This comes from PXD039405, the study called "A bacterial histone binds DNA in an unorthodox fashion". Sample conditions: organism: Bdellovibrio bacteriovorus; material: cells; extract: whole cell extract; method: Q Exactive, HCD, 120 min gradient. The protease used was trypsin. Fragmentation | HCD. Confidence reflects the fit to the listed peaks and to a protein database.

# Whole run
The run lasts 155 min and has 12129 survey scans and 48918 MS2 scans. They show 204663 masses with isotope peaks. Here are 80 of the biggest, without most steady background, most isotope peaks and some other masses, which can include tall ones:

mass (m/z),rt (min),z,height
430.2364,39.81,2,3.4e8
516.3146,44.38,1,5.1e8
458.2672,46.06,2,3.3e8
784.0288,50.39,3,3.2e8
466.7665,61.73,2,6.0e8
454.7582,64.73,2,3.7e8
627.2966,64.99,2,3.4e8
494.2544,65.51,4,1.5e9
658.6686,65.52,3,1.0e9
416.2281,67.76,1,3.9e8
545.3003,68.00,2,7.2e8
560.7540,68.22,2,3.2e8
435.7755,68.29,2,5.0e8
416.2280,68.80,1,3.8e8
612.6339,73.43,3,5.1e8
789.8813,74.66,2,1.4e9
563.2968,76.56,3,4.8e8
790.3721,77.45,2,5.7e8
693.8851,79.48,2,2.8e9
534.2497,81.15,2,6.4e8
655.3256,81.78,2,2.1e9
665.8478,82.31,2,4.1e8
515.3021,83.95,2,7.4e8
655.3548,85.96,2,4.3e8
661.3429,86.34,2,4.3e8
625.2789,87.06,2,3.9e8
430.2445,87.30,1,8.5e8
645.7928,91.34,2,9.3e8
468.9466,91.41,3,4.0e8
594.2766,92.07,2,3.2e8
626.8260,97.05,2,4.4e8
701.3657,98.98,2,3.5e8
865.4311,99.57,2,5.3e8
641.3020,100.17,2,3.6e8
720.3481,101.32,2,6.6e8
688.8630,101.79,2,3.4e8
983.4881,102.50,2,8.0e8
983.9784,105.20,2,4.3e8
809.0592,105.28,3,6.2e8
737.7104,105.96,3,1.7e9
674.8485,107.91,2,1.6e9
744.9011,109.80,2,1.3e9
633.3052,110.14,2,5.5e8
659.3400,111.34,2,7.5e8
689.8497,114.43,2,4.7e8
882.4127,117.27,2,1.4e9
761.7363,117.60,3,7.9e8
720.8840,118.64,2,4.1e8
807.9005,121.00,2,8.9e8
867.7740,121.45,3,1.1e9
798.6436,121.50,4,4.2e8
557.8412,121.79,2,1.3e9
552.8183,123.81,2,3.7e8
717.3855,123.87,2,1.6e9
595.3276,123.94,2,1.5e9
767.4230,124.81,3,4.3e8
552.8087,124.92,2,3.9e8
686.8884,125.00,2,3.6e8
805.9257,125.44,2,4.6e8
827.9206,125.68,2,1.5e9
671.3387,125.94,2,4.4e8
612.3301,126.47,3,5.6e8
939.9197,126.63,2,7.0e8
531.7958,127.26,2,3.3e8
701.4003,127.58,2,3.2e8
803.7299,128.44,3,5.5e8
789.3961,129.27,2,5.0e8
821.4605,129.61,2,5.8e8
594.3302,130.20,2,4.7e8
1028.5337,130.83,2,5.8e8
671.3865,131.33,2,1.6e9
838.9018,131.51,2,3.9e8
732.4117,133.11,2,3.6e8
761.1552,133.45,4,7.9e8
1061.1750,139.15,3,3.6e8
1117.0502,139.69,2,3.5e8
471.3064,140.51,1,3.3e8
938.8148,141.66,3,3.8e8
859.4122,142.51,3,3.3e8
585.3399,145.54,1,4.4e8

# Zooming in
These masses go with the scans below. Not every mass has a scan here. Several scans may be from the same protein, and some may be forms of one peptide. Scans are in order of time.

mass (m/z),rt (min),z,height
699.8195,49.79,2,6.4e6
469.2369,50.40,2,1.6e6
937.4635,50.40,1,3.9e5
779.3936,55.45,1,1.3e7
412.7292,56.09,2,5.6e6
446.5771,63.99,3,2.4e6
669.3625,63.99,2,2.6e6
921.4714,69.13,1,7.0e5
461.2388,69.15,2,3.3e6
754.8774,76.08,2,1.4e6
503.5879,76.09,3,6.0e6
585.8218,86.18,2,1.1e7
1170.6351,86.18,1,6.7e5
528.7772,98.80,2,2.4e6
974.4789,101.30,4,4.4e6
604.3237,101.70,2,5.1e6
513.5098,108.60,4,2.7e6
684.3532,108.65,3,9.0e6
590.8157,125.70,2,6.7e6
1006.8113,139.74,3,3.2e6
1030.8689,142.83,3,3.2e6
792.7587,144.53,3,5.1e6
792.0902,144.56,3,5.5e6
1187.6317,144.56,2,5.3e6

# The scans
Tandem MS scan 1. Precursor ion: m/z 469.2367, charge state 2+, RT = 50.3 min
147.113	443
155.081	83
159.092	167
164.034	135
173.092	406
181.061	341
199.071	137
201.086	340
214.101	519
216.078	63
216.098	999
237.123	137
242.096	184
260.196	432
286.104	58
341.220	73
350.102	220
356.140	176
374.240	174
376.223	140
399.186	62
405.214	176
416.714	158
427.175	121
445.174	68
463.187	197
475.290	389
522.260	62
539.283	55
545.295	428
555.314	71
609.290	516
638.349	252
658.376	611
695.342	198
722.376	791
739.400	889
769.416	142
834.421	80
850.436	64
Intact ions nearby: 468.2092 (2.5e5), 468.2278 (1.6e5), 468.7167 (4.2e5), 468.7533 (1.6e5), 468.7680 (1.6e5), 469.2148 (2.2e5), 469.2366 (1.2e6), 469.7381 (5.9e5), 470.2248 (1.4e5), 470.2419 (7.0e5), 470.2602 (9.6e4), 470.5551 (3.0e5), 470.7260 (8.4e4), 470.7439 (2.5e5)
Fragment assignments: y(1) +K = 147.113; y(2) +L = 260.196; y(4) +M(+15.99)D = 522.260; y(5) +S = 609.290; y(6) +L = 722.376; y(7) +Q = 850.436; b(2) +SQ = 216.098; y(5)-CH4SO = 545.295; y(6)-CH4SO = 658.376; y(7)-H2O²⁺ = 416.714; b(2)-NH3 = 199.071; b(4)-NH3 = 399.186; internal SM(+15.99)D = 350.102; internal LSM(+15.99)D = 463.187
Assignment: SQLSM(+15.99)DLK - high
Protein: Glutathione S-transferase family protein (gst, Q6MIC7)

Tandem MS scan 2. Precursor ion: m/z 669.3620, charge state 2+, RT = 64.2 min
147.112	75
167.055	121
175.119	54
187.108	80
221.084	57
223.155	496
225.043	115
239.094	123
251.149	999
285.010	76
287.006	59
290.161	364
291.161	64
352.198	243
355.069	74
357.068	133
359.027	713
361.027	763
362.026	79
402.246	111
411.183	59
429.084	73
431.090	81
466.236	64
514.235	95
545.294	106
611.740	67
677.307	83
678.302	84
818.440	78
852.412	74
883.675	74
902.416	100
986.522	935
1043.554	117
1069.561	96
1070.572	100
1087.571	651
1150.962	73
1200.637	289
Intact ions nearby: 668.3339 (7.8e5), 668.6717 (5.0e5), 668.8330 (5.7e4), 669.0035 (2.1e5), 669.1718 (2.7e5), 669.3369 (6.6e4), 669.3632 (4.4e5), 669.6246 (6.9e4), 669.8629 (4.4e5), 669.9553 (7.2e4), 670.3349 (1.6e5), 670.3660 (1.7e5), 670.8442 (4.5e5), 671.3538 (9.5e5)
Fragment assignments: y(1) +R = 175.119; y(3) +IN = 402.246; y(7) = 818.440; y(9) +PA = 986.522; y(10) +T = 1087.571; b(2) +HL = 251.149; b(3) +T = 352.198; y(10)-H2O = 1069.561; a(2) = 223.155; y(10)-H2O isotope = 1070.572
Assignment: HLTPATISDINR - high
Protein: Glutathione S-transferase family protein (gst, Q6MIC7)

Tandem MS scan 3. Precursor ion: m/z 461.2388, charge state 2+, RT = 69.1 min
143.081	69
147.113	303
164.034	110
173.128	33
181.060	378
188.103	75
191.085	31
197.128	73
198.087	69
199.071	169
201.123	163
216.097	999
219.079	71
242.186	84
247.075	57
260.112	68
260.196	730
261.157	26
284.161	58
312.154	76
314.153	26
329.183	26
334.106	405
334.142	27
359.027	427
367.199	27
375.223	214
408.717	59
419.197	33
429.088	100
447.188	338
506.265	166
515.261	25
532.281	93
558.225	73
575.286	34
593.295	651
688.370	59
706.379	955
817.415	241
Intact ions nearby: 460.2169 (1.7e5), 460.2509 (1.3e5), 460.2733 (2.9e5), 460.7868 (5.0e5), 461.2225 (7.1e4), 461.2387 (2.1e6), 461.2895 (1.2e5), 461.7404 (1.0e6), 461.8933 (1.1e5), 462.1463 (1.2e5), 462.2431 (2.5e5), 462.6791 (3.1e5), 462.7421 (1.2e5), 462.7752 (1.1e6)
Against scan 1, this peptide measures about 16.00 Da lighter. Recurring here: that scan's b(2), y(1) and y(2). Shifted by that mass: that scan's y(4) to 506.265, y(5) to 593.295, y(6) to 706.379.
Fragment assignments: y(1) +K = 147.113; y(2) +L = 260.196; y(3) +D = 375.223; y(4) +M = 506.265; y(5) +S = 593.295; y(6) +L = 706.379; b(2) +SQ = 216.097; b(3) +L = 329.183; y(2)-H2O = 242.186; y(5)-H2O = 575.286; y(6)-H2O = 688.370; y(7)-NH3 = 817.415; y(7)-H2O²⁺ = 408.717; b(2)-H2O = 198.087; b(2)-NH3 = 199.071; b(3)-NH3 = 312.154; a(2) = 188.103; internal LS-CO = 173.128; internal SM-CO = 191.085; internal LS = 201.123; internal SM = 219.079; internal MD = 247.075; internal SMD = 334.106; internal LSMD = 447.188
Assignment: SQLSMDLK - high
Protein: Glutathione S-transferase family protein (gst, Q6MIC7)

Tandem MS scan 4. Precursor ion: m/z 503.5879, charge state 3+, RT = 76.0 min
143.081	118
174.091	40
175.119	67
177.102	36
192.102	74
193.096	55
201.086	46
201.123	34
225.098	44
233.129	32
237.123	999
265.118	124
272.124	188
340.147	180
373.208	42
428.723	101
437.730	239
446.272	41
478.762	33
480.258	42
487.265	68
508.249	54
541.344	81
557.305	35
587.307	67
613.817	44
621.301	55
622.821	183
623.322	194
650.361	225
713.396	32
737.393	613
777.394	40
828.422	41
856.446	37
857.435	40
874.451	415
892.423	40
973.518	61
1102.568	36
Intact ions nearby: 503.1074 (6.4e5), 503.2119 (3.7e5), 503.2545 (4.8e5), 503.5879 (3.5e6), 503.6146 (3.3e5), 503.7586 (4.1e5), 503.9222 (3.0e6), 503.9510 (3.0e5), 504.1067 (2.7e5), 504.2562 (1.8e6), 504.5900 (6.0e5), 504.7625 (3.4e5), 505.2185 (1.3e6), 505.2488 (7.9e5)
Fragment assignments: y(1) +R = 175.119; y(4) +ASL = 446.272; y(6) +GF = 650.361; y(7) +S = 737.393; y(8) +H = 874.451; y(8)²⁺ = 437.730; y(9) +V = 973.518; y(9)²⁺ = 487.265; y(10) +E = 1102.568; y(11)²⁺ +A = 587.307; y(12)²⁺ +A = 622.821; b(2) +TY = 265.118; y(8)-H2O = 856.446; y(8)-NH3 = 857.435; y(8)-H2O²⁺ = 428.723; y(12)-H2O²⁺ = 613.817; a(2) = 237.123; internal AA = 143.081; internal AE = 201.086; internal SL = 201.123; internal HS = 225.098; internal AAE = 272.124; y(12)²⁺ isotope = 623.322
Assignment: TYAAEVHSGFASLR - high
Protein: Glutathione S-transferase family protein (gst, Q6MIC7)

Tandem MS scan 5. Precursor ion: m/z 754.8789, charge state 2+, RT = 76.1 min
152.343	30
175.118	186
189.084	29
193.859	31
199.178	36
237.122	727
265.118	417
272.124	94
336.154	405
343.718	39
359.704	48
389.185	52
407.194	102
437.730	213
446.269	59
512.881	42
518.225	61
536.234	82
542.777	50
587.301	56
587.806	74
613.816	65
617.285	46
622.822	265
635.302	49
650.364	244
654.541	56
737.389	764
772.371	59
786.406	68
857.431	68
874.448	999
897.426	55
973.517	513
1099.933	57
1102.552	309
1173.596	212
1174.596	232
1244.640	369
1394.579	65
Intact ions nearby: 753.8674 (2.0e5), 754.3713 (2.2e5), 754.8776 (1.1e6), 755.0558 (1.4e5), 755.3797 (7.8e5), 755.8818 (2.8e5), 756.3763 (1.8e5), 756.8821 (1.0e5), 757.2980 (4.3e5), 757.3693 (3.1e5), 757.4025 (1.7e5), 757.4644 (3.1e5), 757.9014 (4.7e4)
The same neutral mass as scan 4, at another charge and at about the same time. Shared peaks include scan 4's y(6), y(7), y(8), y(8)²⁺, y(9), y(10), y(11)²⁺ and y(12)²⁺.
Fragment assignments: y(1) +R = 175.118; y(4) +ASL = 446.269; y(6) +GF = 650.364; y(7) +S = 737.389; y(8) +H = 874.448; y(8)²⁺ = 437.730; y(9) +V = 973.517; y(10) +E = 1102.552; y(11) +A = 1173.596; y(11)²⁺ = 587.301; y(12) +A = 1244.640; y(12)²⁺ = 622.822; b(2) +TY = 265.118; b(3) +A = 336.154; b(4) +A = 407.194; b(5) +E = 536.234; b(6) +V = 635.302; b(7) +H = 772.371; y(8)-NH3 = 857.431; y(10)-H2O²⁺ = 542.777; y(12)-H2O²⁺ = 613.816; b(4)-H2O = 389.185; b(5)-H2O = 518.225; b(6)-H2O = 617.285; a(2) = 237.122; internal AAE = 272.124; y(11)²⁺ isotope = 587.806; y(11) isotope = 1174.596
Assignment: TYAAEVHSGFASLR - high
Protein: Glutathione S-transferase family protein (gst, Q6MIC7)

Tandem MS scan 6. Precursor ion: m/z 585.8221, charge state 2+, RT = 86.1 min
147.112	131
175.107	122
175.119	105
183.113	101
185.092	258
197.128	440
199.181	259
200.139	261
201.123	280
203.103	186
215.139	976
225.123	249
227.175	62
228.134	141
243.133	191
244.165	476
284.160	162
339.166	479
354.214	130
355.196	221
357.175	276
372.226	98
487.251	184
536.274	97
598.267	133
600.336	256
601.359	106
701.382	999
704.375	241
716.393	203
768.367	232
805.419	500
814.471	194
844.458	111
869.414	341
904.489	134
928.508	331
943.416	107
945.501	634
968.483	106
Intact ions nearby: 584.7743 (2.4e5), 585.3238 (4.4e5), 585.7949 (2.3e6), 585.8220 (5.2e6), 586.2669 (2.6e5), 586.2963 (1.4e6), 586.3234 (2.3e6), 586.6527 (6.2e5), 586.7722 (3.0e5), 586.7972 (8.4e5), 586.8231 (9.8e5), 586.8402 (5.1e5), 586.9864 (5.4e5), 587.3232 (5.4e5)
Fragment assignments: y(1) +K = 147.112; y(2) +P = 244.165; y(3) +Q = 372.226; y(4) +D = 487.251; y(5) +L = 600.336; y(6) +T = 701.382; y(7) +I = 814.471; y(8) +N = 928.508; b(2) +EI = 243.133; b(3) +N = 357.175; y(3)-H2O = 354.214; y(3)-NH3 = 355.196; b(2)-H2O = 225.123; b(3)-H2O = 339.166; a(2) = 215.139; internal IN-CO = 200.139; internal IN = 228.134
Assignment: EINITLDQPK - high
Protein: Glutathione S-transferase family protein (gst, Q6MIC7)

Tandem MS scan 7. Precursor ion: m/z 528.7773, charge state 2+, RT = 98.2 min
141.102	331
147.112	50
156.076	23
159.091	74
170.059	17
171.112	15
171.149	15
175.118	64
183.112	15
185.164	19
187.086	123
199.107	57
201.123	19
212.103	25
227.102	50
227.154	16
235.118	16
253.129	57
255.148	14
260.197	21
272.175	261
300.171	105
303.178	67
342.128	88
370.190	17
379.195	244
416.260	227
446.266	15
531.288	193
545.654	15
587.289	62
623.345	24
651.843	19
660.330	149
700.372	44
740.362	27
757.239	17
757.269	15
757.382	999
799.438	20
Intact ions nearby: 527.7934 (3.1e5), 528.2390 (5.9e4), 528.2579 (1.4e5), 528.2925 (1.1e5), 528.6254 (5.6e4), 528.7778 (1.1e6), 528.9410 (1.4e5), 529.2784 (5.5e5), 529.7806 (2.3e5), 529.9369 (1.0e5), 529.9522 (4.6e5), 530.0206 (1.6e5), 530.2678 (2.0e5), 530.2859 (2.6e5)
Fragment assignments: y(1) +R = 175.118; y(3) +GA = 303.178; y(4) +I = 416.260; y(5) +D = 531.288; y(6) +E = 660.330; y(7) +P = 757.382; y(7)²⁺ = 379.195; b(2) +LW = 300.171; y(7)-NH3 = 740.362; y(7)-H2O²⁺ = 370.190; a(2) = 272.175; internal IG = 171.112; internal PE-CO = 199.107; internal PE = 227.102; internal PED = 342.128; immonium W = 159.091
Assignment: LWPEDIGAR - high
Protein: Glutathione S-transferase family protein (gst, Q6MIC7)

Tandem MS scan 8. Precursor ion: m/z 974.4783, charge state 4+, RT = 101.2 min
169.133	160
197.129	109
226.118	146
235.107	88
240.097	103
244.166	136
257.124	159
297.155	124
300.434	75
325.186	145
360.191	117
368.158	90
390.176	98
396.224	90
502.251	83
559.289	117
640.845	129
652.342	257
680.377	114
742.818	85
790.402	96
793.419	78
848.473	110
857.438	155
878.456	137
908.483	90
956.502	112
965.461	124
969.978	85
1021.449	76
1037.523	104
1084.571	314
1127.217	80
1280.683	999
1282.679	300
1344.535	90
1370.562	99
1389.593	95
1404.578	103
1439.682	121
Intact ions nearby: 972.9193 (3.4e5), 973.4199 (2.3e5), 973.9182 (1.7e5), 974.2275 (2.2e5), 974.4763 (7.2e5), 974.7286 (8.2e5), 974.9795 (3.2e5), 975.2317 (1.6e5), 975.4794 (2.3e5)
Fragment assignments: none made
Assignment: not identified

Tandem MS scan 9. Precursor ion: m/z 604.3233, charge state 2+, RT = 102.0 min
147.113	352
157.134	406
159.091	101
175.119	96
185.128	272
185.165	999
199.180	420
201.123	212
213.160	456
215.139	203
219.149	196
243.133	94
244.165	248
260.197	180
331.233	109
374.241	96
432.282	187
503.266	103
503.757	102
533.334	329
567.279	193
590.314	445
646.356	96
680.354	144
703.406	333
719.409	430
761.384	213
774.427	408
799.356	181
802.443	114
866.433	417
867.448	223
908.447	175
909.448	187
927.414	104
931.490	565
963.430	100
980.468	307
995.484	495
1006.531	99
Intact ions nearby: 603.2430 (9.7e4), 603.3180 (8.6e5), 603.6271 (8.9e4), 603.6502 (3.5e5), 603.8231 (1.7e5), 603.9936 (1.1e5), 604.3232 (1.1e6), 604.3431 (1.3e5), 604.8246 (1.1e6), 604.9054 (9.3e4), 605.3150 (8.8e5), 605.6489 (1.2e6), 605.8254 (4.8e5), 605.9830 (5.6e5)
Fragment assignments: y(1) +K = 147.113; y(2) +L = 260.197; y(3) +A = 331.233; y(4) +T = 432.282; y(5) +T = 533.334; y(6) +W = 719.409; y(8) +EM(+15.99) = 995.484; b(2) +VL = 213.160; y(7)-CH4SO = 802.443; y(8)-CH4SO = 931.490; a(2) = 185.165; immonium W = 159.091
Assignment: VLEM(+15.99)WTTALK - high
Protein: Glutathione S-transferase family protein (gst, Q6MIC7)

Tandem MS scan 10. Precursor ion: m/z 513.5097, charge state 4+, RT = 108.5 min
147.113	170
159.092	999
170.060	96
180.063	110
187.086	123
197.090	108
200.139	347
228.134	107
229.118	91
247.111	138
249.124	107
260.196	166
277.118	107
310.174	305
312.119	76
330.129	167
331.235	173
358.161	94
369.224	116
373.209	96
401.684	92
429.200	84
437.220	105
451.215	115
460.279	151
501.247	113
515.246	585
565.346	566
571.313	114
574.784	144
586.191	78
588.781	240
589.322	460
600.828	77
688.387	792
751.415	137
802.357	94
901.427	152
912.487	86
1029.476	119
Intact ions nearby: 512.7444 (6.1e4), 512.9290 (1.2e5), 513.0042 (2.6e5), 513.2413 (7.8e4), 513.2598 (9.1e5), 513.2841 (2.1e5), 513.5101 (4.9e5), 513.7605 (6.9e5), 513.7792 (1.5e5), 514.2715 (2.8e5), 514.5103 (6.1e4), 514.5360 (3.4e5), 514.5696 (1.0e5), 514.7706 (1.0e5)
Fragment assignments: y(1) +K = 147.113; y(2) +L = 260.196; y(3) +A = 331.235; y(4) +E = 460.279; y(5) +E = 589.322; y(6) +V = 688.387; b(2) +NI = 228.134; b(7) = 802.357; b(7)²⁺ = 401.684; b(8) +V = 901.427; b(8)²⁺ = 451.215; b(9) +Q = 1029.476; b(9)²⁺ = 515.246; b(10)²⁺ +F = 588.781; y(5)-H2O = 571.313; a(2) = 200.139; internal VE = 229.118; internal EEA-H2O = 312.119; internal EEA = 330.129; internal VEE = 358.161; internal VEEA = 429.200; immonium W = 159.092
Assignment: NIQDHHGVQFWVEEALK via the M+1 peak - high
Protein: Glutathione S-transferase family protein (gst, Q6MIC7)

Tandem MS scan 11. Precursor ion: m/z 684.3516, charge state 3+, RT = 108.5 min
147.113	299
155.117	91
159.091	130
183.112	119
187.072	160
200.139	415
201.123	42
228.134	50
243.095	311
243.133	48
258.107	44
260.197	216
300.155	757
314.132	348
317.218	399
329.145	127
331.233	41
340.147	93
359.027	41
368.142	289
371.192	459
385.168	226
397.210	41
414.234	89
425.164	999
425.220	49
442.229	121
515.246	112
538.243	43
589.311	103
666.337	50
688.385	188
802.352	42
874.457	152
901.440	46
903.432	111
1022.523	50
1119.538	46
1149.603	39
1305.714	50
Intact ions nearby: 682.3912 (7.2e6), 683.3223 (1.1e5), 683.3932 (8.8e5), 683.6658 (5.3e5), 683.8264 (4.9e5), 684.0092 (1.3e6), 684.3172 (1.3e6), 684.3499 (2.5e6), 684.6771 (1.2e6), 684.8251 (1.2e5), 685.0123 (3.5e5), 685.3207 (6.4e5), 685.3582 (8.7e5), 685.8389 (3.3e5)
Fragment assignments: y(1) +K = 147.113; y(2) +L = 260.197; y(3) +A = 331.233; y(5) +EE = 589.311; y(6) +V = 688.385; y(7) +W = 874.457; y(9) +QF = 1149.603; b(2) +NI = 228.134; b(7) = 802.352; b(9)²⁺ +VQ = 515.246; y(15)-NH3²⁺ = 903.432; a(2) = 200.139; immonium W = 159.091
Assignment: NIQDHHGVQFWVEEALK via the M+1 peak - fairly high
Protein: Glutathione S-transferase family protein (gst, Q6MIC7)

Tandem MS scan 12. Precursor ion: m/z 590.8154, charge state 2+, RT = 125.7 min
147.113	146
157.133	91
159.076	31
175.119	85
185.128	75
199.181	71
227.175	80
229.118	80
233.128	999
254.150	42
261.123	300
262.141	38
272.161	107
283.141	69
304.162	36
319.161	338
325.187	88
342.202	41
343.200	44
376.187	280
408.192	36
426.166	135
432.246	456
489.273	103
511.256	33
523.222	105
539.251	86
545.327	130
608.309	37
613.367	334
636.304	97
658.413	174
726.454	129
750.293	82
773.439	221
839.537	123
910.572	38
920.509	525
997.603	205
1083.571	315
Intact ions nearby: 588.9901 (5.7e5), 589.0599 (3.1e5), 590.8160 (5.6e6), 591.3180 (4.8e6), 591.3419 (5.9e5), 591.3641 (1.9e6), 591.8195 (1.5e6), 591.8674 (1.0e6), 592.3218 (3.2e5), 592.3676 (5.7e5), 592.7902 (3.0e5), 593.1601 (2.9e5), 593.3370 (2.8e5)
Fragment assignments: y(1) +K = 147.113; y(2) +D = 262.141; y(3) +G = 319.161; y(4) +I = 432.246; y(5) +I = 545.327; y(6) +L = 658.413; y(7) +D = 773.439; y(8) +F = 920.509; y(9) +Y = 1083.571; b(2) +PY = 261.123; b(3) +F = 408.192; b(4) +D = 523.222; b(5) +L = 636.304; a(2) = 233.128; a(5) = 608.309; internal LI-CO = 199.181; internal LI = 227.175; internal DL = 229.118; internal DLI = 342.202; internal FDL = 376.187; internal YFD = 426.166; internal FDLI = 489.273; internal YFDL = 539.251
Assignment: PYFDLIIGDK - high
Protein: Glutathione S-transferase family protein (gst, Q6MIC7)

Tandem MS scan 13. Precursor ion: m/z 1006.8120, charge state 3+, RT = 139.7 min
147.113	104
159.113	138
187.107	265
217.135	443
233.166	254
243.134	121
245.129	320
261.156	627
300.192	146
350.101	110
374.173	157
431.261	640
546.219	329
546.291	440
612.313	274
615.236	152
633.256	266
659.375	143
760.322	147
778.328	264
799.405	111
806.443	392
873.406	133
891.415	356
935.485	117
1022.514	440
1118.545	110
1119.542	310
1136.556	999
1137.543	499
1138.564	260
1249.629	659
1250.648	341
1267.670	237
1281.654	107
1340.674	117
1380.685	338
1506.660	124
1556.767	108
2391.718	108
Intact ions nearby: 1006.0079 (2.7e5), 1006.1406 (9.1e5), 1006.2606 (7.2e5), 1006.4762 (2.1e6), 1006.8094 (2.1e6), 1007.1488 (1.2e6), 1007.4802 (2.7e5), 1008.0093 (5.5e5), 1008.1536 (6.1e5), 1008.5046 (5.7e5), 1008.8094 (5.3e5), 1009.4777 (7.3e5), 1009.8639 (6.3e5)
Fragment assignments: none made
Assignment: none found

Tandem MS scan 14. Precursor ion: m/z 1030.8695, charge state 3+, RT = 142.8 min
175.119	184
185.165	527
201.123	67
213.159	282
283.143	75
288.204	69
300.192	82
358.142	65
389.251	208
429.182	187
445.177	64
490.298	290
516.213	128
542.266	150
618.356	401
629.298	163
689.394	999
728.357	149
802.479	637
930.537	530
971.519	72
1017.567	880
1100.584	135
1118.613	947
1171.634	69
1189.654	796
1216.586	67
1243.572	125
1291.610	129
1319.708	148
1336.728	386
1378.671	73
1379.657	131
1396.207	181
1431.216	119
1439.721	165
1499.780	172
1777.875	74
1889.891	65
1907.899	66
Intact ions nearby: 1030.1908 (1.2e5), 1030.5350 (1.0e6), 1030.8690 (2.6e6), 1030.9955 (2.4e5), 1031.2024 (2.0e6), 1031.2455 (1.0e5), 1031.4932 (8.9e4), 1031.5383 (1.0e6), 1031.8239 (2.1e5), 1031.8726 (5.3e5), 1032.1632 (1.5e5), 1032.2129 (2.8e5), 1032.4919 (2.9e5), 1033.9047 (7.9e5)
Fragment assignments: none made
Assignment: no peptide assigned

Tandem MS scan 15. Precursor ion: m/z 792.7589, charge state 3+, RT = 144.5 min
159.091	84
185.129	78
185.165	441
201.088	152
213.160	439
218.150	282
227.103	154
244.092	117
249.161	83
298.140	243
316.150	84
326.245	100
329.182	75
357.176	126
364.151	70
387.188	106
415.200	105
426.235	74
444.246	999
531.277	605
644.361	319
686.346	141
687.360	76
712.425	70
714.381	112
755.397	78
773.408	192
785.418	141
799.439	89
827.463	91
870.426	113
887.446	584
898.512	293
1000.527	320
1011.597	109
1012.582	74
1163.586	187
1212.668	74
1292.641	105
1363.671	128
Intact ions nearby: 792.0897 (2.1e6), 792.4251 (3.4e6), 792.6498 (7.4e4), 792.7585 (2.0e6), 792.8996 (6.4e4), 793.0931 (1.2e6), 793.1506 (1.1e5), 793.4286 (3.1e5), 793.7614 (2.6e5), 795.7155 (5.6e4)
Fragment assignments: y(2) +AK = 218.150; y(4) +PE = 444.246; y(5) +S = 531.277; y(6) +L = 644.361; y(7) +E = 773.408; y(8) +N = 887.446; y(9) +L = 1000.527; y(10) +Y = 1163.586; y(11) +E = 1292.641; y(12) +A = 1363.671; b(2) +IV = 213.160; b(3) +L = 326.245; b(6) +WDS = 714.381; b(7) +L = 827.463; b(8) +A = 898.512; b(9) +I = 1011.597; y(3)-H2O = 329.182; y(4)-H2O = 426.235; y(7)-H2O = 755.397; y(8)-NH3 = 870.426; a(2) = 185.165; internal LA = 185.129; internal AE = 201.088; internal PE = 227.103; internal NE = 244.092; internal PEA = 298.140; internal DSL = 316.150; internal LNE = 357.176; internal AEY = 364.151; internal DSLA = 387.188; internal LWD = 415.200; immonium W = 159.091
Assignment: IVLWDSLAIAEYLNELSPEAK via the M+2 peak - high
Protein: Glutathione S-transferase family protein (gst, Q6MIC7)

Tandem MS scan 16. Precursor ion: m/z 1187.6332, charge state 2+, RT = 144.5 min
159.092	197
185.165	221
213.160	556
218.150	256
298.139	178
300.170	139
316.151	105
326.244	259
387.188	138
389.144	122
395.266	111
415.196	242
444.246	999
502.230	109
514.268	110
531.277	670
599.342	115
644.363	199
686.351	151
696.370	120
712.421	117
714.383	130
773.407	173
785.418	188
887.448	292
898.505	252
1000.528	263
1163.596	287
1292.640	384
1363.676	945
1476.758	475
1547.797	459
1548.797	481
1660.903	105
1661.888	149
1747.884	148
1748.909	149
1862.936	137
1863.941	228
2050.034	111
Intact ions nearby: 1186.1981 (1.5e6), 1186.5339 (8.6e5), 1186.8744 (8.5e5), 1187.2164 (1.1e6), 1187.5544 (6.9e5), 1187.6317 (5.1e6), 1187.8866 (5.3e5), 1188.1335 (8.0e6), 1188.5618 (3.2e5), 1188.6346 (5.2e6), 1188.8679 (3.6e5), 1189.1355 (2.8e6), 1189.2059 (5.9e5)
Fragment assignments: y(2) +AK = 218.150; y(4) +PE = 444.246; y(5) +S = 531.277; y(6) +L = 644.363; y(7) +E = 773.407; y(8) +N = 887.448; y(9) +L = 1000.528; y(10) +Y = 1163.596; y(11) +E = 1292.640; y(12) +A = 1363.676; y(13) +I = 1476.758; y(14) +A = 1547.797; y(17) +DSL = 1862.936; b(2) +IV = 213.160; b(3) +L = 326.244; b(6) +WDS = 714.383; b(8) +LA = 898.505; b(6)-H2O = 696.370; a(2) = 185.165; internal PEA = 298.139; internal LW = 300.170; internal DSL = 316.151; internal DSLA = 387.188; internal WDS = 389.144; internal LWD = 415.196; internal LWDS = 502.230; internal VLWD = 514.268; immonium W = 159.092; y(14) isotope = 1548.797; y(17) isotope = 1863.941
Assignment: IVLWDSLAIAEYLNELSPEAK - high
Protein: Glutathione S-transferase family protein (gst, Q6MIC7)

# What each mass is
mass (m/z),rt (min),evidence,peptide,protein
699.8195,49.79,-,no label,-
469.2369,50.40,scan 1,SQLSM(+15.99)DLK,gst
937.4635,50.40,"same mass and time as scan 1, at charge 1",SQLSM(+15.99)DLK,gst
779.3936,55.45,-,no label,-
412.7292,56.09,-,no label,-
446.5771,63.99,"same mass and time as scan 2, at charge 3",HLTPATISDINR,gst
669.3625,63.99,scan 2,HLTPATISDINR,gst
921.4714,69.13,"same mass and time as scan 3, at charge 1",SQLSMDLK,gst
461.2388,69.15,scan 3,SQLSMDLK,gst
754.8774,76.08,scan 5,TYAAEVHSGFASLR,gst
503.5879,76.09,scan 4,TYAAEVHSGFASLR,gst
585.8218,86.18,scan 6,EINITLDQPK,gst
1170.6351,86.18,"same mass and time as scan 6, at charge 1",EINITLDQPK,gst
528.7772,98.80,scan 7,LWPEDIGAR,gst
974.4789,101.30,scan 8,no label,-
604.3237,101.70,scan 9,VLEM(+15.99)WTTALK,gst
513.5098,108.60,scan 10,NIQDHHGVQFWVEEALK via the M+1 peak,gst
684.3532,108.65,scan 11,NIQDHHGVQFWVEEALK via the M+1 peak,gst
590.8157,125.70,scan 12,PYFDLIIGDK,gst
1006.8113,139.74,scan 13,no label,-
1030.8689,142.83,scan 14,no label,-
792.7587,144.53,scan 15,IVLWDSLAIAEYLNELSPEAK via the M+2 peak,gst
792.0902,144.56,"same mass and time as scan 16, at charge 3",IVLWDSLAIAEYLNELSPEAK,gst
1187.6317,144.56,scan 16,IVLWDSLAIAEYLNELSPEAK,gst

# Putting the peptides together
- Scans 1, 2, 3, 4, 5, 6, 7, 9, 10, 11, 12, 15 and 16: 9 peptides of Glutathione S-transferase family protein (gst, Q6MIC7). These scans cover residues 10-19, 41-50, 72-101, 106-127, 134-155 and 198-214 of its 222 residues.